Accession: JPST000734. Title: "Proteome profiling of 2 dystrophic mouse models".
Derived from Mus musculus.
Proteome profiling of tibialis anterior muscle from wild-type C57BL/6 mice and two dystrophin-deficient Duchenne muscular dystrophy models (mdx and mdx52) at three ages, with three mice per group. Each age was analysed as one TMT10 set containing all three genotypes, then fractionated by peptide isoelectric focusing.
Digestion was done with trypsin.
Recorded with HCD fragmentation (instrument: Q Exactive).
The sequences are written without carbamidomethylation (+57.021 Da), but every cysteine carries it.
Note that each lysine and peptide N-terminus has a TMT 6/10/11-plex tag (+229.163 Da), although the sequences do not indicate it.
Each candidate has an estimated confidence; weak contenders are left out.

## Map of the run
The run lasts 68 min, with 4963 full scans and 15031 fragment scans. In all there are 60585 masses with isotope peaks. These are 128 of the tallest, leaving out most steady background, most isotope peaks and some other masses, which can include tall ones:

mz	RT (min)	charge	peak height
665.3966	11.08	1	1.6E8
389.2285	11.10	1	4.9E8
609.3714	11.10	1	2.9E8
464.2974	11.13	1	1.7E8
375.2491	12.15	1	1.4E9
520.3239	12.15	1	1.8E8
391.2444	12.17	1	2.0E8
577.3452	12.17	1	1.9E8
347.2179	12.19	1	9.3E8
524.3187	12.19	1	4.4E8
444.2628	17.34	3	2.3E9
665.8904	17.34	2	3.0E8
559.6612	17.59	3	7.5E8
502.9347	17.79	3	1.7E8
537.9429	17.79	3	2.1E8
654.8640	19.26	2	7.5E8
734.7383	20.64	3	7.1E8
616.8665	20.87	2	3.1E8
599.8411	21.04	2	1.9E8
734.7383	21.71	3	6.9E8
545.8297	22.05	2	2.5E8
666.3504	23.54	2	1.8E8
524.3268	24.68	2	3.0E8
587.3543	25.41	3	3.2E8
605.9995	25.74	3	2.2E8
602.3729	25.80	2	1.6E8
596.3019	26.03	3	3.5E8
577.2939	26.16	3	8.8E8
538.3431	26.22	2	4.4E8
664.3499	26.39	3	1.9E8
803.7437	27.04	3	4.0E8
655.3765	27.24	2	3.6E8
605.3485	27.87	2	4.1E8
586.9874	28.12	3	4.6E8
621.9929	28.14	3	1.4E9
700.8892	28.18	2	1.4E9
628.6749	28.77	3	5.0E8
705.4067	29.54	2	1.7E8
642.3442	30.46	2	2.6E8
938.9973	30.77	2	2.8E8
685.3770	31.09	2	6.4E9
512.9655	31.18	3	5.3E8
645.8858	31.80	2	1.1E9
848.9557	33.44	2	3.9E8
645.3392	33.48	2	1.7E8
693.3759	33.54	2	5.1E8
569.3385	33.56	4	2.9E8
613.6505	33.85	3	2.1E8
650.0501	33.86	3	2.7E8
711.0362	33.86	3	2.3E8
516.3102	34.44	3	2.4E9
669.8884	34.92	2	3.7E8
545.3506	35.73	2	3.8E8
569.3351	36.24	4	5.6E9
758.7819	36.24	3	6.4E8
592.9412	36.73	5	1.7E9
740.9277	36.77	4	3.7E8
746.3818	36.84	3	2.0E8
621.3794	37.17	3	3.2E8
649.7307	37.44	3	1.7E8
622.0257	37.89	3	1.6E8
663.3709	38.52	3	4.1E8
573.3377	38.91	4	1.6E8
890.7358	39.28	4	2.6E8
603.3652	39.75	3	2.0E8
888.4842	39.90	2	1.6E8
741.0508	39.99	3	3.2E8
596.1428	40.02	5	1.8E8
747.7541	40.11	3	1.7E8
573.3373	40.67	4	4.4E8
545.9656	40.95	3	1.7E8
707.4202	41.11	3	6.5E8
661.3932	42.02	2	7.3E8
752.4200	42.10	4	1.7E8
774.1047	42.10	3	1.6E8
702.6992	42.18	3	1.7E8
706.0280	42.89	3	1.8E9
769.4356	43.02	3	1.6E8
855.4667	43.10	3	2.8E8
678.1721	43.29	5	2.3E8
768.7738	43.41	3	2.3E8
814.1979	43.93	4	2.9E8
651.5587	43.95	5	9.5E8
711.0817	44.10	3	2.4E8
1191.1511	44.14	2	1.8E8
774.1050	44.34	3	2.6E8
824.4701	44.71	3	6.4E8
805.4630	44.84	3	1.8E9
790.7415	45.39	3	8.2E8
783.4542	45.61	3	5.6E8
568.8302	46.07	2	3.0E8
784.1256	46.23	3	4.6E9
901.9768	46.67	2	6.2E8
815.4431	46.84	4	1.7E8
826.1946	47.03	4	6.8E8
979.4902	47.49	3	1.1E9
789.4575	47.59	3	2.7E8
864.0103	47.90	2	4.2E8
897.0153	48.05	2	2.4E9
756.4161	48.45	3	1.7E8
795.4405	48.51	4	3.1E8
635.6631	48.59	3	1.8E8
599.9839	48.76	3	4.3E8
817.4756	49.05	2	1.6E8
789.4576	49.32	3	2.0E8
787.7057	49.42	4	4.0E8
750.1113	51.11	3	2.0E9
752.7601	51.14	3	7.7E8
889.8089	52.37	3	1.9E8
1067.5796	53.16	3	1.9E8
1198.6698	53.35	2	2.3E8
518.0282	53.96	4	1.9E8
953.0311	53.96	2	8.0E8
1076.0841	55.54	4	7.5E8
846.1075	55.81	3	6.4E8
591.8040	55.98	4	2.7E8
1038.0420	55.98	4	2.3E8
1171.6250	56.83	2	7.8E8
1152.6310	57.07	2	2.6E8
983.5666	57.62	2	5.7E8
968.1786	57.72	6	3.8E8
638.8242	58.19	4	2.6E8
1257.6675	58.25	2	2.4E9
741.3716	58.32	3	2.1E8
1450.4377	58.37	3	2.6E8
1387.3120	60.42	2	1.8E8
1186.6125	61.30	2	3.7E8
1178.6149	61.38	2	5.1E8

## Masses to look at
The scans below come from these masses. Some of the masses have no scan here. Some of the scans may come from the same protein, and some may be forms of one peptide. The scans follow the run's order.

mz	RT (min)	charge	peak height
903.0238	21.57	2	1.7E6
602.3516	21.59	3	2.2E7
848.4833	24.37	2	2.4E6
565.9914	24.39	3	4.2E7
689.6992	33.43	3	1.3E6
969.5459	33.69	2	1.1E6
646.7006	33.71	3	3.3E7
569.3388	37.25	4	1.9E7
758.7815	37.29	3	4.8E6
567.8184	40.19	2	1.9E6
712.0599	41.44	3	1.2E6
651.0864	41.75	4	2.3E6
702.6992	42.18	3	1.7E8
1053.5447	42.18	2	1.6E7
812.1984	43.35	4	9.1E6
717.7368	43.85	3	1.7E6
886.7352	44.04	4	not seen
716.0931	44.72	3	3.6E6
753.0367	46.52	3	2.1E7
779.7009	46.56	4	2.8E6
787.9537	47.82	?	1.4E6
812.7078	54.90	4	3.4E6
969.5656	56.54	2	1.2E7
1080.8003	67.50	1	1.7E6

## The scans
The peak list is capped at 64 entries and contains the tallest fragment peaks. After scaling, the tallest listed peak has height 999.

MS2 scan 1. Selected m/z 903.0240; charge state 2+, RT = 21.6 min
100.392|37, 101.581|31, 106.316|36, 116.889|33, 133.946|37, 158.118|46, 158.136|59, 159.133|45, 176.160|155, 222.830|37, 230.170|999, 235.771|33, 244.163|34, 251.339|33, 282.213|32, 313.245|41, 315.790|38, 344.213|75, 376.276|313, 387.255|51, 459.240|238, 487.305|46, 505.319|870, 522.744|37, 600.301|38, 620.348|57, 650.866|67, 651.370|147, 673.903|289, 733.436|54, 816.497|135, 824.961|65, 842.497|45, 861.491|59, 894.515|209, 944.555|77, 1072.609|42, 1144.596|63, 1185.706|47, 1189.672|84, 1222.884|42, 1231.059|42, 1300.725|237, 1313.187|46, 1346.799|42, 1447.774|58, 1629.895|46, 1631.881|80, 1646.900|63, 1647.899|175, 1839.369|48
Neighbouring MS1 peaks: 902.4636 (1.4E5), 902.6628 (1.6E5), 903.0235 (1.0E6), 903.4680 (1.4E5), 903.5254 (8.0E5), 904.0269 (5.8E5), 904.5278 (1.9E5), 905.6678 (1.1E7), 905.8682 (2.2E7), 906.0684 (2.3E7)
Fragment annotation:
* 230.170 = intact tag
* 344.213 = b1
* 376.276 = y1
* 459.240 = b2
* 487.305 = y2-H2O
* 505.319 = y2
* 620.348 = y3
* 650.866 = b7++
* 673.903 = y7++
* 733.436 = y4
* 816.497 = b3
* 861.491 = y5
* 894.515 = p-NH3++
* 944.555 = b4
* 1072.609 = b5
* 1185.706 = b6
* 1300.725 = b7
* 1346.799 = y7
Top candidate: NDKQQLDEK
Posterior probability: 99%
Close rivals: none found
Protein: Myosin-4 (Myh4, Q5SX39) (or a close relative)

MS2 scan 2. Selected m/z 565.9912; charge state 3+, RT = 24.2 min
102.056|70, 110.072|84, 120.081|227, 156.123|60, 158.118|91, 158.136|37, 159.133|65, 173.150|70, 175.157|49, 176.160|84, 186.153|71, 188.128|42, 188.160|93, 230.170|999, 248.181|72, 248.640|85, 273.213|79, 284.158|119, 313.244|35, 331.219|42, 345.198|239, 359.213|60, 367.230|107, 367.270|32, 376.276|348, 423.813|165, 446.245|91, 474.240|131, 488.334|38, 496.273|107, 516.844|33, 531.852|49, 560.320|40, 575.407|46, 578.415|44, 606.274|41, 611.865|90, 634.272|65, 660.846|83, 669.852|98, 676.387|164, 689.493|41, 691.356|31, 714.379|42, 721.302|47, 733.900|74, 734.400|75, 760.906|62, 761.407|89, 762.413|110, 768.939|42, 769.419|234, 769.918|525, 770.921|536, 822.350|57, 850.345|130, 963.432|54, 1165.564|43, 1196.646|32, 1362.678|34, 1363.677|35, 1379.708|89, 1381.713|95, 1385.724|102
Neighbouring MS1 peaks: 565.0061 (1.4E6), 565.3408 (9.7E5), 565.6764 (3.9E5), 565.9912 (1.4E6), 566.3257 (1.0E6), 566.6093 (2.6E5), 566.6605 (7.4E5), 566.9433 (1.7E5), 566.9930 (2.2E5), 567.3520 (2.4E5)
Fragment annotation:
* 102.056 = Imm-E
* 230.170 = intact tag
* 345.198 = b1
* 367.270 = y2++
* 376.276 = y1
* 423.813 = y3++
* 446.245 = a2
* 474.240 = b2
* 488.334 = y4++
* 531.852 = y5++
* 560.320 = p-NH3+++
* 606.274 = a3
* 611.865 = y6++
* 634.272 = b3
* 660.846 = b7++
* 676.387 = y7++
* 721.302 = b4
* 822.350 = a5
* 850.345 = b5
* 963.432 = b6
Top candidate: DECSELKK
Posterior probability: 99%
Close rivals: none found
Protein: Myosin-4 (Myh4, Q5SX39) (or a close relative)

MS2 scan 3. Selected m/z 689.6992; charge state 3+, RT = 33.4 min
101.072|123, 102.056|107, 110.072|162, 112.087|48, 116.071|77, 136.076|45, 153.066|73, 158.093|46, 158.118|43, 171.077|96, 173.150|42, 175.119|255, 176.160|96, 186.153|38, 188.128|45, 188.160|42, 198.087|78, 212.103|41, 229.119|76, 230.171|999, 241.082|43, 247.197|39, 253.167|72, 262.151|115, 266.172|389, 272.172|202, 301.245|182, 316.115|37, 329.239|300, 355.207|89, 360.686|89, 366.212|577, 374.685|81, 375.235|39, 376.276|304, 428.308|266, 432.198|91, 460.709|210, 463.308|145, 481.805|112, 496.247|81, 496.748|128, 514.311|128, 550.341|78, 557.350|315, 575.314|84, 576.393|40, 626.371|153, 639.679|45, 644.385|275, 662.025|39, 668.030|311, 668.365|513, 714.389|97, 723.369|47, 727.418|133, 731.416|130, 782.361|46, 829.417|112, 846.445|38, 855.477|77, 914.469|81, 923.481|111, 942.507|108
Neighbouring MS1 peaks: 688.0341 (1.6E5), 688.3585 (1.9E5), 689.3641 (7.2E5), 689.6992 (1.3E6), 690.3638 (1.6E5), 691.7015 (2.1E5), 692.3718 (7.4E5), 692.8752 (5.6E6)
Fragment annotation:
* 101.072 = Imm-Q
* 102.056 = Imm-E
* 112.087 = Imm-R-NH3
* 158.093 = y1-NH3
* 175.119 = y1
* 230.171 = intact tag
* 262.151 = y2
* 266.172 = y4++
* 301.245 = a1
* 316.115 = DAE internal
* 329.239 = b1
* 366.212 = y6++
* 428.308 = b2
* 514.311 = y4-NH3
* 557.350 = b3
* 626.371 = b4-H2O
* 644.385 = b4
* 668.030 = p-CH4SO+++
* 668.365 = p-CH4SO+++ iso1
* 714.389 = y6-NH3
* 727.418 = b5-CH4SO
* 731.416 = y6
* 829.417 = y7-NH3
* 846.445 = y7
* 855.477 = b6-CH4SO
* 942.507 = y8-NH3
Top candidate: VVESM(ox)QSTLDAEIRSR isolated at M+1
Posterior probability: 99%
Close rivals: none found
Protein: Myosin-4 (Myh4, Q5SX39) (or a close relative)

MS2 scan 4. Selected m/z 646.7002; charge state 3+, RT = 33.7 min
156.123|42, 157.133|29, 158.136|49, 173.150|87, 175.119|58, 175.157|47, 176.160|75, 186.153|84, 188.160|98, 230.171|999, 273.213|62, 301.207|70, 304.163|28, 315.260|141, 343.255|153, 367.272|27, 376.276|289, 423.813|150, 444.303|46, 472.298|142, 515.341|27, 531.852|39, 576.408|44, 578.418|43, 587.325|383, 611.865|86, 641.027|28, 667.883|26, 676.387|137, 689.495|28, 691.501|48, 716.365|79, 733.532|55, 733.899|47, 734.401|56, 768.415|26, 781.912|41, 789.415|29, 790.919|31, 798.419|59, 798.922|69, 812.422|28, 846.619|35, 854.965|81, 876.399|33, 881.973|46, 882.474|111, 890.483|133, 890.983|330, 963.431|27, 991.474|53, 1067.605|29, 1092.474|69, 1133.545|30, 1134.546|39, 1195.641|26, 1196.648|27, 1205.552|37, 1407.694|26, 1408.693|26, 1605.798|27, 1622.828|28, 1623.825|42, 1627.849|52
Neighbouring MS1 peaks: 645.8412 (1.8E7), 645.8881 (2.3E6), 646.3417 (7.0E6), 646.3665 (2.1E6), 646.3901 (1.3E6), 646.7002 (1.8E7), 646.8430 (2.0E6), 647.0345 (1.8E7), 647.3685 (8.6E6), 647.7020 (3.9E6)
Compared with scan 2, this peptide measures about 242.13 Da heavier. Shared peaks include scan 2's y1, y2++, y3++, y5++, y6++ and y7++. Shifted by that mass: that scan's b1 to 587.325 (b3 here), b2 to 716.365 (b4 here), b3 to 876.399 (b5 here), b4 to 963.431 (b6 here), b5 to 1092.474 (b7 here).
Fragment annotation:
* 230.171 = intact tag
* 315.260 = a1
* 343.255 = b1
* 367.272 = y2++
* 376.276 = y1
* 423.813 = y3++
* 444.303 = a2
* 472.298 = b2
* 531.852 = y5++
* 587.325 = b3
* 611.865 = y6++
* 641.027 = p-NH3+++
* 676.387 = y7++
* 716.365 = b4
* 733.532 = y2
* 733.899 = y8++
* 734.401 = y8++ iso1
* 781.912 = b9++
* 789.415 = y9-H2O++
* 798.419 = y9++
* 798.922 = y9++ iso1
* 846.619 = y3
* 876.399 = b5
* 963.431 = b6
* 1092.474 = b7
* 1205.552 = b8
Top candidate: LEDECSELKK
Posterior probability: 99%
Close rivals: none found
Protein: Myosin-4 (Myh4, Q5SX39) (or a close relative)

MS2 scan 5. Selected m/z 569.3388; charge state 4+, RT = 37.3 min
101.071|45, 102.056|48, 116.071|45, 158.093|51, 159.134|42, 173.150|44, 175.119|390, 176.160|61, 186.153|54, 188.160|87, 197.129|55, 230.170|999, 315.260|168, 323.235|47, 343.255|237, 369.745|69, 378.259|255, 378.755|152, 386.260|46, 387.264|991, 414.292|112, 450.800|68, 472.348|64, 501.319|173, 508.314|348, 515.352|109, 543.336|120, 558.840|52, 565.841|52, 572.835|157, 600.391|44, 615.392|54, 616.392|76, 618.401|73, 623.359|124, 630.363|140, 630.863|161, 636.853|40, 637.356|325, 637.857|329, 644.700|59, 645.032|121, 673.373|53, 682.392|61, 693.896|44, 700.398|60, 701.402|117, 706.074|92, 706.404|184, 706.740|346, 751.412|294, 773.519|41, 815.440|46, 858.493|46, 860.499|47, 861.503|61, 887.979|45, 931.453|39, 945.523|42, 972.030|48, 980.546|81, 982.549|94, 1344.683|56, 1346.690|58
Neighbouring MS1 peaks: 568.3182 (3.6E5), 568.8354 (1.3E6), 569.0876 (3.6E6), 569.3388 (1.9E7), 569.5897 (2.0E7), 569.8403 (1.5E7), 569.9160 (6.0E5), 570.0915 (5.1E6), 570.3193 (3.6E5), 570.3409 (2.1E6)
Fragment annotation:
* 101.071 = Imm-Q
* 102.056 = Imm-E
* 158.093 = y1-NH3
* 175.119 = y1
* 230.170 = intact tag
* 315.260 = a1
* 323.235 = y3++
* 343.255 = b1
* 378.755 = y4-NH3++
* 387.264 = y4++
* 414.292 = b2
* 450.800 = b4++
* 501.319 = y6++
* 508.314 = b5++
* 515.352 = y2-NH3
* 543.336 = b3
* 565.841 = y7++
* 572.835 = b6++
* 630.363 = y8++
* 630.863 = y8++ iso1
* 637.356 = b7++
* 637.857 = b7++ iso1
* 644.700 = y12+++
* 645.032 = y12+++ iso1
* 673.373 = AEKD internal
* 693.896 = b8++
* 751.412 = b9++
* 773.519 = y4
* 815.440 = b10++
Top candidate: IAEKDEEIDQLKR
Posterior probability: 99%
Close rivals: none found
Protein: Myosin-4 (Myh4, Q5SX39) (or a close relative)

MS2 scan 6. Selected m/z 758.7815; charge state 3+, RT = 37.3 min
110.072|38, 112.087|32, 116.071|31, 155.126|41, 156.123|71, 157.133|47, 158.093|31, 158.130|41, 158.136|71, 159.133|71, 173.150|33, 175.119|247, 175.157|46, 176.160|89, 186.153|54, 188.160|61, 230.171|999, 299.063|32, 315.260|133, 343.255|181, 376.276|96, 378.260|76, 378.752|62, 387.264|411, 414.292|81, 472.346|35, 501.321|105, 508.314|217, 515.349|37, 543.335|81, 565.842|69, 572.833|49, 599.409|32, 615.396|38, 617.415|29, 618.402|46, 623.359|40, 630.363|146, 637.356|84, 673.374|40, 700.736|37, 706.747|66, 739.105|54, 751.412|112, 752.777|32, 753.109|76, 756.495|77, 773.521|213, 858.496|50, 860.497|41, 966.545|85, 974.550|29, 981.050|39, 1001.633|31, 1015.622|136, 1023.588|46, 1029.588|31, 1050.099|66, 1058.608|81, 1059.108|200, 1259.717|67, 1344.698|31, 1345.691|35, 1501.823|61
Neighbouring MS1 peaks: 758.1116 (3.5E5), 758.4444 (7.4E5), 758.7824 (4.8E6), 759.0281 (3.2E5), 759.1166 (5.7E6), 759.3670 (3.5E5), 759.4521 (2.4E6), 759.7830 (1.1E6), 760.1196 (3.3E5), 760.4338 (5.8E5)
Same neutral mass as scan 5, at another charge and at about the same time. Recurring here: scan 5's b7++, b9++, y1, y4, y4++, y6++, y7++ and y8++.
Fragment annotation:
* 112.087 = Imm-R-NH3
* 158.093 = y1-NH3
* 175.119 = y1
* 230.171 = intact tag
* 315.260 = a1
* 343.255 = b1
* 378.752 = y4-NH3++
* 387.264 = y4++
* 414.292 = b2
* 501.321 = y6++
* 508.314 = b5++
* 543.335 = b3
* 565.842 = y7++
* 572.833 = b6++
* 599.409 = QLK internal
* 630.363 = y8++
* 637.356 = b7++
* 673.374 = AEKD internal
* 751.412 = b9++
* 752.777 = p-H2O+++
* 753.109 = p-NH3+++
* 756.495 = y4-NH3
* 773.521 = y4
* 966.545 = y12++
* 1001.633 = y6
* 1015.622 = b5
* 1259.717 = y8
* 1501.823 = b9
Top candidate: IAEKDEEIDQLKR
Posterior probability: 99%
Close rivals: none found
Protein: Myosin-4 (Myh4, Q5SX39) (or a close relative)

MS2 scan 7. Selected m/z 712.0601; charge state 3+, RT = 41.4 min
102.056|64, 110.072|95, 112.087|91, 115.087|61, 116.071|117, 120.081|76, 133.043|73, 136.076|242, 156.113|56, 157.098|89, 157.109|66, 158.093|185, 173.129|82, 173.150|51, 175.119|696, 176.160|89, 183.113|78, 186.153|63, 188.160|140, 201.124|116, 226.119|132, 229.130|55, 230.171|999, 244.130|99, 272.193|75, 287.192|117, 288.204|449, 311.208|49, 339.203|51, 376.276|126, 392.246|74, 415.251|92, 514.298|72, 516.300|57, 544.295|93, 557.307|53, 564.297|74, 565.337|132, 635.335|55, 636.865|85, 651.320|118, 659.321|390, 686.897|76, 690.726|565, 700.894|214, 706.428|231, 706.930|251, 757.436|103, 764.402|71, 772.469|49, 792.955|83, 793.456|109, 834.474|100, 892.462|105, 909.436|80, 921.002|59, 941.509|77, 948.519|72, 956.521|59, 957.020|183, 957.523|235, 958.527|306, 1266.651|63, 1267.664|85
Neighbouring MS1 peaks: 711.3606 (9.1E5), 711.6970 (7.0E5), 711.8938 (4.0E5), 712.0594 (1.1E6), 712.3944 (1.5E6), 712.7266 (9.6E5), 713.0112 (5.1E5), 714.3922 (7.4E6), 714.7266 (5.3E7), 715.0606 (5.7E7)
Fragment annotation: no assignments
Top candidate: unassigned

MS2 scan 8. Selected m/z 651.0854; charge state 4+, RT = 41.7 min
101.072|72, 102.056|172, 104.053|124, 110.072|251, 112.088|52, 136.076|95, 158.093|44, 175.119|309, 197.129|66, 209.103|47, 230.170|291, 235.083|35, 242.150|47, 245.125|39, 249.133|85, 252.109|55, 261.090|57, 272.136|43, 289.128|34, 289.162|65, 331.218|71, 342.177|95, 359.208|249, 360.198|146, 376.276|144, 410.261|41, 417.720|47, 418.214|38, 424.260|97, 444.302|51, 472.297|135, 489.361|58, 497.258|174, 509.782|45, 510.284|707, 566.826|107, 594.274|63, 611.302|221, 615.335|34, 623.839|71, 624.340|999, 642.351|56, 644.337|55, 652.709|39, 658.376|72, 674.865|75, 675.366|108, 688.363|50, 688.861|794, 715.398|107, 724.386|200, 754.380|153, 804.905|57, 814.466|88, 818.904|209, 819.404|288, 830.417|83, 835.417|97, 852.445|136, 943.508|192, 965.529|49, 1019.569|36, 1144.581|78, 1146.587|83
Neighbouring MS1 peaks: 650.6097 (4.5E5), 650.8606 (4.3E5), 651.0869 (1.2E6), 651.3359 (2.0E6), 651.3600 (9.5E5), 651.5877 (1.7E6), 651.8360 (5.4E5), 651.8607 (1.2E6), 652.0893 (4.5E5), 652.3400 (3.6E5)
Fragment annotation:
* 101.072 = Imm-Q
* 102.056 = Imm-E
* 104.053 = Imm-M
* 110.072 = Imm-H
* 112.088 = Imm-R-NH3
* 158.093 = y1-NH3
* 175.119 = y1
* 209.103 = HA internal
* 230.170 = intact tag
* 242.150 = IQ internal
* 249.133 = y4++
* 252.109 = NH internal
* 261.090 = ME internal
* 272.136 = y2-NH3
* 289.162 = y2
* 360.198 = y3
* 418.214 = y7-NH3++
* 424.260 = b3++
* 497.258 = y4
* 510.284 = b5++
* 566.826 = b6++
* 594.274 = y5-NH3
* 611.302 = y5
* 615.335 = b7-H2O++
* 624.340 = b7++
* 688.861 = b8++
* 724.386 = y6
* 754.380 = b9++
* 818.904 = b10++
* 819.404 = b10++ iso1
* 835.417 = y7-NH3
* 852.445 = y7
* 965.529 = y8
* 1019.569 = b5
Top candidate: KMEGDLN(deam)EMEIQLNHANR
Posterior probability: 98%
Close rivals: none found
Protein: Myosin-4 (Myh4, Q5SX39) (or a close relative)

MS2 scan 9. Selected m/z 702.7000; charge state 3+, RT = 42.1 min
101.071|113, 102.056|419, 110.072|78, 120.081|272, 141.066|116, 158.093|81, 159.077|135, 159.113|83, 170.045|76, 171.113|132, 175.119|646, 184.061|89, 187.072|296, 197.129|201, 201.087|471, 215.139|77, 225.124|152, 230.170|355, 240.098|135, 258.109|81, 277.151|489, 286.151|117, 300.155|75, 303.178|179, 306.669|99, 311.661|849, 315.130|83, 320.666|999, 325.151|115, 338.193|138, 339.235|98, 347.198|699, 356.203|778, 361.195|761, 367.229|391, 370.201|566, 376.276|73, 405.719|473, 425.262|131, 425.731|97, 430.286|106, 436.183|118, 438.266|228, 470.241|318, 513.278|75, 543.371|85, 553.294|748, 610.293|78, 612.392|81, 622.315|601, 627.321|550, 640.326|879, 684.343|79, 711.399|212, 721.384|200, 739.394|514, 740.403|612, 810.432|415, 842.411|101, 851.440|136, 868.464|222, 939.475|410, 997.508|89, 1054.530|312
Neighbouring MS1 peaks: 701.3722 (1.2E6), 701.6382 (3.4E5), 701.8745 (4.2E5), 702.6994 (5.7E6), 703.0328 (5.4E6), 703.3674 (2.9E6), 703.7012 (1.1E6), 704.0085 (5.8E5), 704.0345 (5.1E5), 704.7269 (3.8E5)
Fragment annotation:
* 101.071 = Imm-Q
* 102.056 = Imm-E
* 110.072 = Imm-H
* 158.093 = y1-NH3
* 159.077 = AD-CO internal
* 171.113 = VA internal
* 175.119 = y1
* 187.072 = AD internal
* 201.087 = AE internal
* 230.170 = intact tag
* 240.098 = EQ-H2O internal
* 258.109 = EQ internal
* 277.151 = b3++
* 286.151 = y2-NH3
* 300.155 = VAE internal
* 303.178 = y2
* 311.661 = b4-H2O++
* 315.130 = GEQ internal
* 320.666 = b4++
* 325.151 = ID(-h2o)N internal
* 339.235 = a1
* 361.195 = b5-H2O++
* 367.229 = b1
* 370.201 = b5++
* 405.719 = b6++
* 425.731 = y7-H2O++
* 438.266 = b2
* 470.241 = b7++
* 513.278 = y4-NH3
* 553.294 = b3
* 610.293 = y5-NH3
* 622.315 = b4-H2O
* 627.321 = y5
* 640.326 = b4
* 711.399 = a5
* 721.384 = b5-H2O
* 739.394 = b5
* 740.403 = y6
* 810.432 = b6
* 851.440 = y7-NH3
* 868.464 = y7
* 939.475 = b7
* 997.508 = y8
* 1054.530 = y9
Top candidate: HADSVAELGEQID(-h2o)NLQR
Posterior probability: 90%
Close rivals: none found
Protein: Myosin-4 (Myh4, Q5SX39) (or a close relative)

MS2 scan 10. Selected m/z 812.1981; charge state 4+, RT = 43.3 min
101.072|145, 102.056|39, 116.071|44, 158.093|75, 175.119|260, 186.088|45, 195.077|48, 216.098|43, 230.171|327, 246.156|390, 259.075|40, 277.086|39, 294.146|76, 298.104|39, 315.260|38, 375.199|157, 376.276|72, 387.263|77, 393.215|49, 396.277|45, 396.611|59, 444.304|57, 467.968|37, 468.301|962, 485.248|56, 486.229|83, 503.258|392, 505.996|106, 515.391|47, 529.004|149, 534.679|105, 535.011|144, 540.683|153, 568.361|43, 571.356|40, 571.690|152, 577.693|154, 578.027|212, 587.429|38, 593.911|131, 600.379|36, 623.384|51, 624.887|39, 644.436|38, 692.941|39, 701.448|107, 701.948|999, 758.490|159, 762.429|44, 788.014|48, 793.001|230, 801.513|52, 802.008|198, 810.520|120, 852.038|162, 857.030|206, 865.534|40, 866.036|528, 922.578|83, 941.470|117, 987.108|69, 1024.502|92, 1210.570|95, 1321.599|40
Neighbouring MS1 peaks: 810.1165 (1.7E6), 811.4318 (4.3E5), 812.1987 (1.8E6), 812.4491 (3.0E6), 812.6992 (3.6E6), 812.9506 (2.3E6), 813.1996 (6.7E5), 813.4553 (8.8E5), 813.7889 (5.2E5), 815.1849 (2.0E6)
Fragment annotation:
* 101.072 = Imm-Q
* 102.056 = Imm-E
* 158.093 = y1-NH3
* 175.119 = y1
* 186.088 = QG internal
* 216.098 = SQ internal
* 230.171 = intact tag
* 246.156 = y2
* 259.075 = EM(ox)-H2O internal
* 277.086 = EM(ox) internal
* 375.199 = y3
* 396.277 = b4+++
* 396.611 = b4+++ iso1
* 468.301 = b6+++
* 485.248 = y4-H2O
* 486.229 = y4-NH3
* 503.258 = y4
* 505.996 = b7+++
* 535.011 = b8+++
* 577.693 = b9+++
* 578.027 = b9+++ iso1
* 587.429 = b1
* 593.911 = b4++
* 644.436 = b5++
* 692.941 = b6-H2O++
* 701.948 = b6++
* 758.490 = b7++
* 793.001 = b8-H2O++
* 802.008 = b8++
* 857.030 = b9-H2O++
* 866.036 = b9++
* 922.578 = b10++
* 941.470 = y8
* 1024.502 = y9-CH4SO
* 1210.570 = y11-CH4SO
Top candidate: KKLETDISQIQGEM(ox)ED(-h2o)IVQEAR
Posterior probability: 75%
Close rivals: KKLETDISQIQGEM(ox)E(-h2o)DIVQEAR (prob. 10%)
Positional isomers that this scan does not fully resolve.
Protein: Myosin-4 (Myh4, Q5SX39) (or a close relative)

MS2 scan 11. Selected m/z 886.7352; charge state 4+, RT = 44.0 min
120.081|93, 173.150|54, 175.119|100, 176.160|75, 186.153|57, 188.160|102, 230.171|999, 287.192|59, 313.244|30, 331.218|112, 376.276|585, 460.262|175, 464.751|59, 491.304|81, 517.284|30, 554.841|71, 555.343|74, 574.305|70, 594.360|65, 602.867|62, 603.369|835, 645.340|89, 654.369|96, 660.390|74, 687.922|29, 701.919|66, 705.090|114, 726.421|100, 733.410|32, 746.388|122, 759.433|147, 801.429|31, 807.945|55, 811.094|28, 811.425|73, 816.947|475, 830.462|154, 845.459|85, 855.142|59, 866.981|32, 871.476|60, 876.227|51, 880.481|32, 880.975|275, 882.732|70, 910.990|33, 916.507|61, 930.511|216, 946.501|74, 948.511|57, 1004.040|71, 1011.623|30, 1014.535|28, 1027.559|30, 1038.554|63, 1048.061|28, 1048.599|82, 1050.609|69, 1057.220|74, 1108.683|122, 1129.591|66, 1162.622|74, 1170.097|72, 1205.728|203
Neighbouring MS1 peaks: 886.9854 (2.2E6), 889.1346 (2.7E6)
Fragment annotation:
* 120.081 = Imm-F
* 230.171 = intact tag
* 331.218 = b1
* 376.276 = y1
* 460.262 = b2
* 491.304 = y2
* 517.284 = b3
* 554.841 = y5++
* 555.343 = y5++ iso1
* 574.305 = b4
* 594.360 = y6-H2O++
* 603.369 = y6++
* 645.340 = b5
* 654.369 = y3
* 660.390 = y7++
* 701.919 = b10++
* 733.410 = PKYD internal
* 746.388 = b6
* 759.433 = b11++
* 807.945 = b12-H2O++
* 816.947 = b12++
* 830.462 = PPKYD internal
* 845.459 = b7
* 880.975 = b13++
* 930.511 = b14++
* 946.501 = b8
* 1004.040 = b15++
* 1011.623 = y4
* 1027.559 = b9-H2O
* 1038.554 = b16-H2O++
* 1108.683 = y5
* 1170.097 = b18++
* 1205.728 = y6
Top candidate: TEGGATVTVKDDQVFSMNPPKYDK
Posterior probability: 99%
Close rivals: none found
Protein: Myosin-4 (Myh4, Q5SX39)

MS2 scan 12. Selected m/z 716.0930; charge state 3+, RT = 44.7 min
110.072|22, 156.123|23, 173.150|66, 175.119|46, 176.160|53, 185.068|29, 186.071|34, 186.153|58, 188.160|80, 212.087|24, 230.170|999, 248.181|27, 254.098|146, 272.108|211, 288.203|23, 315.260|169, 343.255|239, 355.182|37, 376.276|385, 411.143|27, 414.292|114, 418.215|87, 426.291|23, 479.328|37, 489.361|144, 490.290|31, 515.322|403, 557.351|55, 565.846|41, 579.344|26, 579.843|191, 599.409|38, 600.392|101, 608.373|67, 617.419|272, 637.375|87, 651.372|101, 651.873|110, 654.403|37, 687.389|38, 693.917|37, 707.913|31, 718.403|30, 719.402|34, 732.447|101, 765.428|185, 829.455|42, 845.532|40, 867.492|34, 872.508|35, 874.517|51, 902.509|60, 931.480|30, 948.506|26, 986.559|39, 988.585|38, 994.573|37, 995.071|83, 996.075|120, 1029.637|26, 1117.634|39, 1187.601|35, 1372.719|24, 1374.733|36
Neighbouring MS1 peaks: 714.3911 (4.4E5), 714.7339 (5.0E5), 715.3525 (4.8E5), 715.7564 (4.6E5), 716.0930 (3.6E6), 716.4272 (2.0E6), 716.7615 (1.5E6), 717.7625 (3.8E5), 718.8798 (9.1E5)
Against scan 6, this peptide measures about 128.07 Da lighter. The peaks in common include scan 6's b1 and b2. Moved by the same mass, divided by the ion's charge: that scan's y12++ to 902.509 (y11++ here).
Fragment annotation:
* 230.170 = intact tag
* 315.260 = a1
* 343.255 = b1
* 376.276 = y1
* 414.292 = b2
* 489.361 = y2
* 515.322 = b5++
* 557.351 = b3
* 579.843 = b6++
* 599.409 = y3-H2O
* 600.392 = y3-NH3
* 617.419 = y3
* 651.372 = b7++
* 651.873 = b7++ iso1
* 687.389 = AE(me)KD internal
* 707.913 = b8++
* 732.447 = y4
* 765.428 = b9++
* 829.455 = b10++
* 845.532 = y5
* 902.509 = y11++
* 988.585 = y6
* 1029.637 = b5
* 1117.634 = y7
Top candidate: IAE(me)KDEE(me)IDQLK
Posterior probability: 90%
Close rivals: none found
Protein: Myosin-4 (Myh4, Q5SX39) (or a close relative)

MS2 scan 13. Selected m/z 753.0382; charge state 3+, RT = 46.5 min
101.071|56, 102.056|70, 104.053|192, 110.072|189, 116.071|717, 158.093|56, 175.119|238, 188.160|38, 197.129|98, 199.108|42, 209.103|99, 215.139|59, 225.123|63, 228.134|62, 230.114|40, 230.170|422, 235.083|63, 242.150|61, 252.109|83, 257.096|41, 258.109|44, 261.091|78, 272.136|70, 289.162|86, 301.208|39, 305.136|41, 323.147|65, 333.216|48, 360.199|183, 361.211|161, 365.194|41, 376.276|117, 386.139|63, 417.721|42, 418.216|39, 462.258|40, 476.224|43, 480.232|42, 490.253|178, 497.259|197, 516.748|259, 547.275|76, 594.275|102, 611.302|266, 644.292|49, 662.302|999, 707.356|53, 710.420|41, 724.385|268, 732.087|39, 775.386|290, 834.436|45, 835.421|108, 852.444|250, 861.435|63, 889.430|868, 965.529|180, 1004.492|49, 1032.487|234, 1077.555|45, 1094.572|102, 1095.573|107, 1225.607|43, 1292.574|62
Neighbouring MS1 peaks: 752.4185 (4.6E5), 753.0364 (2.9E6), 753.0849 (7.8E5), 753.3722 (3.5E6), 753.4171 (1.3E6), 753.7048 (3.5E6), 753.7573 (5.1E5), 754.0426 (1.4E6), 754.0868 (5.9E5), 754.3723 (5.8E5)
Against scan 8, the neutral mass is about 344.22 Da lighter. Shared peaks include that scan's y1, y2, y3, y4, y5, y6, y7 and y8.
Fragment annotation:
* 101.071 = Imm-Q
* 102.056 = Imm-E
* 104.053 = Imm-M
* 110.072 = Imm-H
* 158.093 = y1-NH3
* 175.119 = y1
* 209.103 = HA internal
* 228.134 = LN internal
* 230.114 = NE(me)-CO internal
* 230.170 = intact tag
* 242.150 = IQ internal
* 252.109 = NH internal
* 258.109 = NE(me) internal
* 261.091 = ME internal
* 272.136 = y2-NH3
* 289.162 = y2
* 323.147 = NHA internal
* 333.216 = a1
* 360.199 = y3
* 361.211 = b1
* 365.194 = LNH internal
* 418.216 = y7-NH3++
* 462.258 = a2
* 480.232 = y4-NH3
* 490.253 = b2
* 497.259 = y4
* 547.275 = b3
* 594.275 = y5-NH3
* 611.302 = y5
* 644.292 = b4-H2O
* 662.302 = b4
* 707.356 = y6-NH3
* 724.385 = y6
* 775.386 = b5
* 835.421 = y7-NH3
* 852.444 = y7
* 861.435 = a6
* 889.430 = b6
* 965.529 = y8
* 1004.492 = a7
* 1032.487 = b7
* 1094.572 = y9
* 1095.573 = y9 iso1
* 1225.607 = y10
* 1292.574 = b9
Top candidate: MEGDLNE(me)MEIQLNHANR
Posterior probability: 90%
Close rivals: none found
Protein: Myosin-4 (Myh4, Q5SX39) (or a close relative)

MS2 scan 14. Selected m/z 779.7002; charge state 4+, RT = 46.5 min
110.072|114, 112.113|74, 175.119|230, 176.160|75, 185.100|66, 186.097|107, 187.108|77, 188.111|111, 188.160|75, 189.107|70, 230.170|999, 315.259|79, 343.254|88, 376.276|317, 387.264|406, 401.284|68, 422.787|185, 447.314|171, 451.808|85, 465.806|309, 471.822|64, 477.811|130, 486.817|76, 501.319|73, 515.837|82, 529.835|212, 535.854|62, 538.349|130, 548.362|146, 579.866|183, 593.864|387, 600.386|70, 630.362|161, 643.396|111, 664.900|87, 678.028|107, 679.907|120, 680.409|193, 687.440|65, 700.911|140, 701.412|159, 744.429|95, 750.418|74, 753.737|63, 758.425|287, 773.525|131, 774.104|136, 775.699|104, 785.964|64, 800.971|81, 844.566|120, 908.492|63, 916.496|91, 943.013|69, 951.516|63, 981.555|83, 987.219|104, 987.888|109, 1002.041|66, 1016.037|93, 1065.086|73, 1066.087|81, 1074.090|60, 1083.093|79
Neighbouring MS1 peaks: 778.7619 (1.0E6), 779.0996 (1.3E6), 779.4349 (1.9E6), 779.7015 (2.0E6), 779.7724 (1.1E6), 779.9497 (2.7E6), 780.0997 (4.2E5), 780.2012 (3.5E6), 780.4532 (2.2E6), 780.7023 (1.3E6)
Fragment annotation:
* 230.170 = intact tag
* 376.276 = y1
* 401.284 = b3++
* 422.787 = y3++
* 465.806 = b4++
* 477.811 = y4-H2O++
* 486.817 = y4++
* 529.835 = b5++
* 593.864 = b6++
* 643.396 = b7++
* 679.907 = y8++
* 680.409 = y8++ iso1
* 700.911 = b8++
* 701.412 = b8++ iso1
* 744.429 = y9++
* 758.425 = b9++
* 800.971 = y10++
* 844.566 = y3
* 951.516 = b13++
Top candidate: TKLEQQVDDLEGSLEQE(-h2o)KK
Posterior probability: 90%
Close rivals: none found
Protein: Myosin-4 (Myh4, Q5SX39) (or a close relative)

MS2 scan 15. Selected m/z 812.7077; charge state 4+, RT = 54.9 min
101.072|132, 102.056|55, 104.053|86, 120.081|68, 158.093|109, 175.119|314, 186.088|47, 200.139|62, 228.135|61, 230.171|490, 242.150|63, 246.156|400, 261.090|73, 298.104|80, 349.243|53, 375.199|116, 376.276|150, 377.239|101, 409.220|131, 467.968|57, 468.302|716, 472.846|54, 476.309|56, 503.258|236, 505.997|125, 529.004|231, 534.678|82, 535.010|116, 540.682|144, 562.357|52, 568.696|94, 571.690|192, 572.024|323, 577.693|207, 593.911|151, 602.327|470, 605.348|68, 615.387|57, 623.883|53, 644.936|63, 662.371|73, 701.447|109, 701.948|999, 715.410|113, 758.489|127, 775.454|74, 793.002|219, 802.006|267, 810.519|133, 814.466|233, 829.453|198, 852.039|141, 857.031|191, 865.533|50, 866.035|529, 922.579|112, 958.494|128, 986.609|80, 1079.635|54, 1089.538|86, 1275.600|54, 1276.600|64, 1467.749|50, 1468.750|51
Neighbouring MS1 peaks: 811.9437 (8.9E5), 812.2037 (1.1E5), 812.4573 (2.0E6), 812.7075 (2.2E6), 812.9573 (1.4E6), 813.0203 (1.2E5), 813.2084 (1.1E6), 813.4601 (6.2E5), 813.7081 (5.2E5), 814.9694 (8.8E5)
Fragment annotation:
* 101.072 = Imm-Q
* 102.056 = Imm-E
* 104.053 = Imm-M
* 158.093 = y1-NH3
* 175.119 = y1
* 186.088 = QG internal
* 200.139 = VQ-CO internal
* 228.135 = VQ internal
* 230.171 = intact tag
* 242.150 = QI internal
* 246.156 = y2
* 261.090 = EM internal
* 375.199 = y3
* 468.302 = b6+++
* 472.846 = b2++
* 503.258 = y4
* 505.997 = b7+++
* 535.010 = b8+++
* 577.693 = b9+++
* 593.911 = b4++
* 602.327 = y5
* 615.387 = b10+++
* 701.948 = b6++
* 715.410 = y6
* 758.489 = b7++
* 793.002 = b8-H2O++
* 802.006 = b8++
* 857.031 = b9-H2O++
* 866.035 = b9++
* 922.579 = b10++
* 986.609 = b11++
* 1079.635 = b13++
Top candidate: KKLETDISQIQGEMEDIVQEAR
Posterior probability: 90%
Close rivals: none found
Protein: Myosin-4 (Myh4, Q5SX39) (or a close relative)

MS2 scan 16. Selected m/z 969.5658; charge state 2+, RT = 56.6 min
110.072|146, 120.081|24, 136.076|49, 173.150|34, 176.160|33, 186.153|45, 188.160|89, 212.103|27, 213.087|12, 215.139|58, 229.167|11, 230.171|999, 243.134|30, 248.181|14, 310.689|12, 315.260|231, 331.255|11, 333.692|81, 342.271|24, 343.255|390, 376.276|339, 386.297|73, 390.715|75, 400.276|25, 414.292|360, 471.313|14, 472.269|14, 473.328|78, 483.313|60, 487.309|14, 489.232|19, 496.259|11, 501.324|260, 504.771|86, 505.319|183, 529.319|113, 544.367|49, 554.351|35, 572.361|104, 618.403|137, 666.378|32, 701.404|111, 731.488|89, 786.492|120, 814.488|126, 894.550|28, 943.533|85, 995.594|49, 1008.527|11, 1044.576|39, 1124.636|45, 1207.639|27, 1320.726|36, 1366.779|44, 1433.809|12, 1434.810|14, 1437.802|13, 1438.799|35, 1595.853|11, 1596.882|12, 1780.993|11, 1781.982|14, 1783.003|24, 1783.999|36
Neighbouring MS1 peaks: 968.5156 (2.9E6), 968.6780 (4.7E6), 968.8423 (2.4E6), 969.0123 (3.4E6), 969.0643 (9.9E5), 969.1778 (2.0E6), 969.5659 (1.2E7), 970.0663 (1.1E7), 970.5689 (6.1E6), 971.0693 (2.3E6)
Fragment annotation: no assignments
Top candidate: none found

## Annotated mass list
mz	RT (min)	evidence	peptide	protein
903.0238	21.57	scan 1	NDKQQLDEK	Myh4 (or a close relative)
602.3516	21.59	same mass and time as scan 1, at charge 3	NDKQQLDEK	Myh4 (or a close relative)
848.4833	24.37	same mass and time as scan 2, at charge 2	DECSELKK	Myh4 (or a close relative)
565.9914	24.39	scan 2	DECSELKK	Myh4 (or a close relative)
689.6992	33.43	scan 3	VVESM(ox)QSTLDAEIRSR isolated at M+1	Myh4 (or a close relative)
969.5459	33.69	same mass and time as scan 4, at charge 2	LEDECSELKK	Myh4 (or a close relative)
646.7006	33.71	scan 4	LEDECSELKK	Myh4 (or a close relative)
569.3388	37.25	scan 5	IAEKDEEIDQLKR	Myh4 (or a close relative)
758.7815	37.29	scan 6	IAEKDEEIDQLKR	Myh4 (or a close relative)
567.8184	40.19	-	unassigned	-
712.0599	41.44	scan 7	unassigned	-
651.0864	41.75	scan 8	KMEGDLN(deam)EMEIQLNHANR	Myh4 (or a close relative)
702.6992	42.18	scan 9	HADSVAELGEQID(-h2o)NLQR	Myh4 (or a close relative)
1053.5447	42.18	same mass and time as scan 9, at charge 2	HADSVAELGEQID(-h2o)NLQR	Myh4 (or a close relative)
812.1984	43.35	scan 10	KKLETDISQIQGEM(ox)ED(-h2o)IVQEAR (site uncertain)	Myh4 (or a close relative)
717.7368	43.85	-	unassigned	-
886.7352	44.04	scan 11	TEGGATVTVKDDQVFSMNPPKYDK	Myh4
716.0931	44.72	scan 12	IAE(me)KDEE(me)IDQLK	Myh4 (or a close relative)
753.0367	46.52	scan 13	MEGDLNE(me)MEIQLNHANR	Myh4 (or a close relative)
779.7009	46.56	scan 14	TKLEQQVDDLEGSLEQE(-h2o)KK	Myh4 (or a close relative)
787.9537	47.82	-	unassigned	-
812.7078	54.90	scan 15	KKLETDISQIQGEMEDIVQEAR	Myh4 (or a close relative)
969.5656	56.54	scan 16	unassigned	-
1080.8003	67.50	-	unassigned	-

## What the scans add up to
- Scans 1, 2, 3, 4, 5, 6, 8, 9, 10, 11, 12, 13, 14 and 15: 12 peptides of Myosin-4 (Myh4, Q5SX39). These scans cover residues 64-87, 947-956, 1029-1047, 1075-1083, 1200-1216, 1580-1592, 1597-1612, 1621-1638 and 1732-1753 of its 1939 residues. 11 of the peptides could also come from a close relative.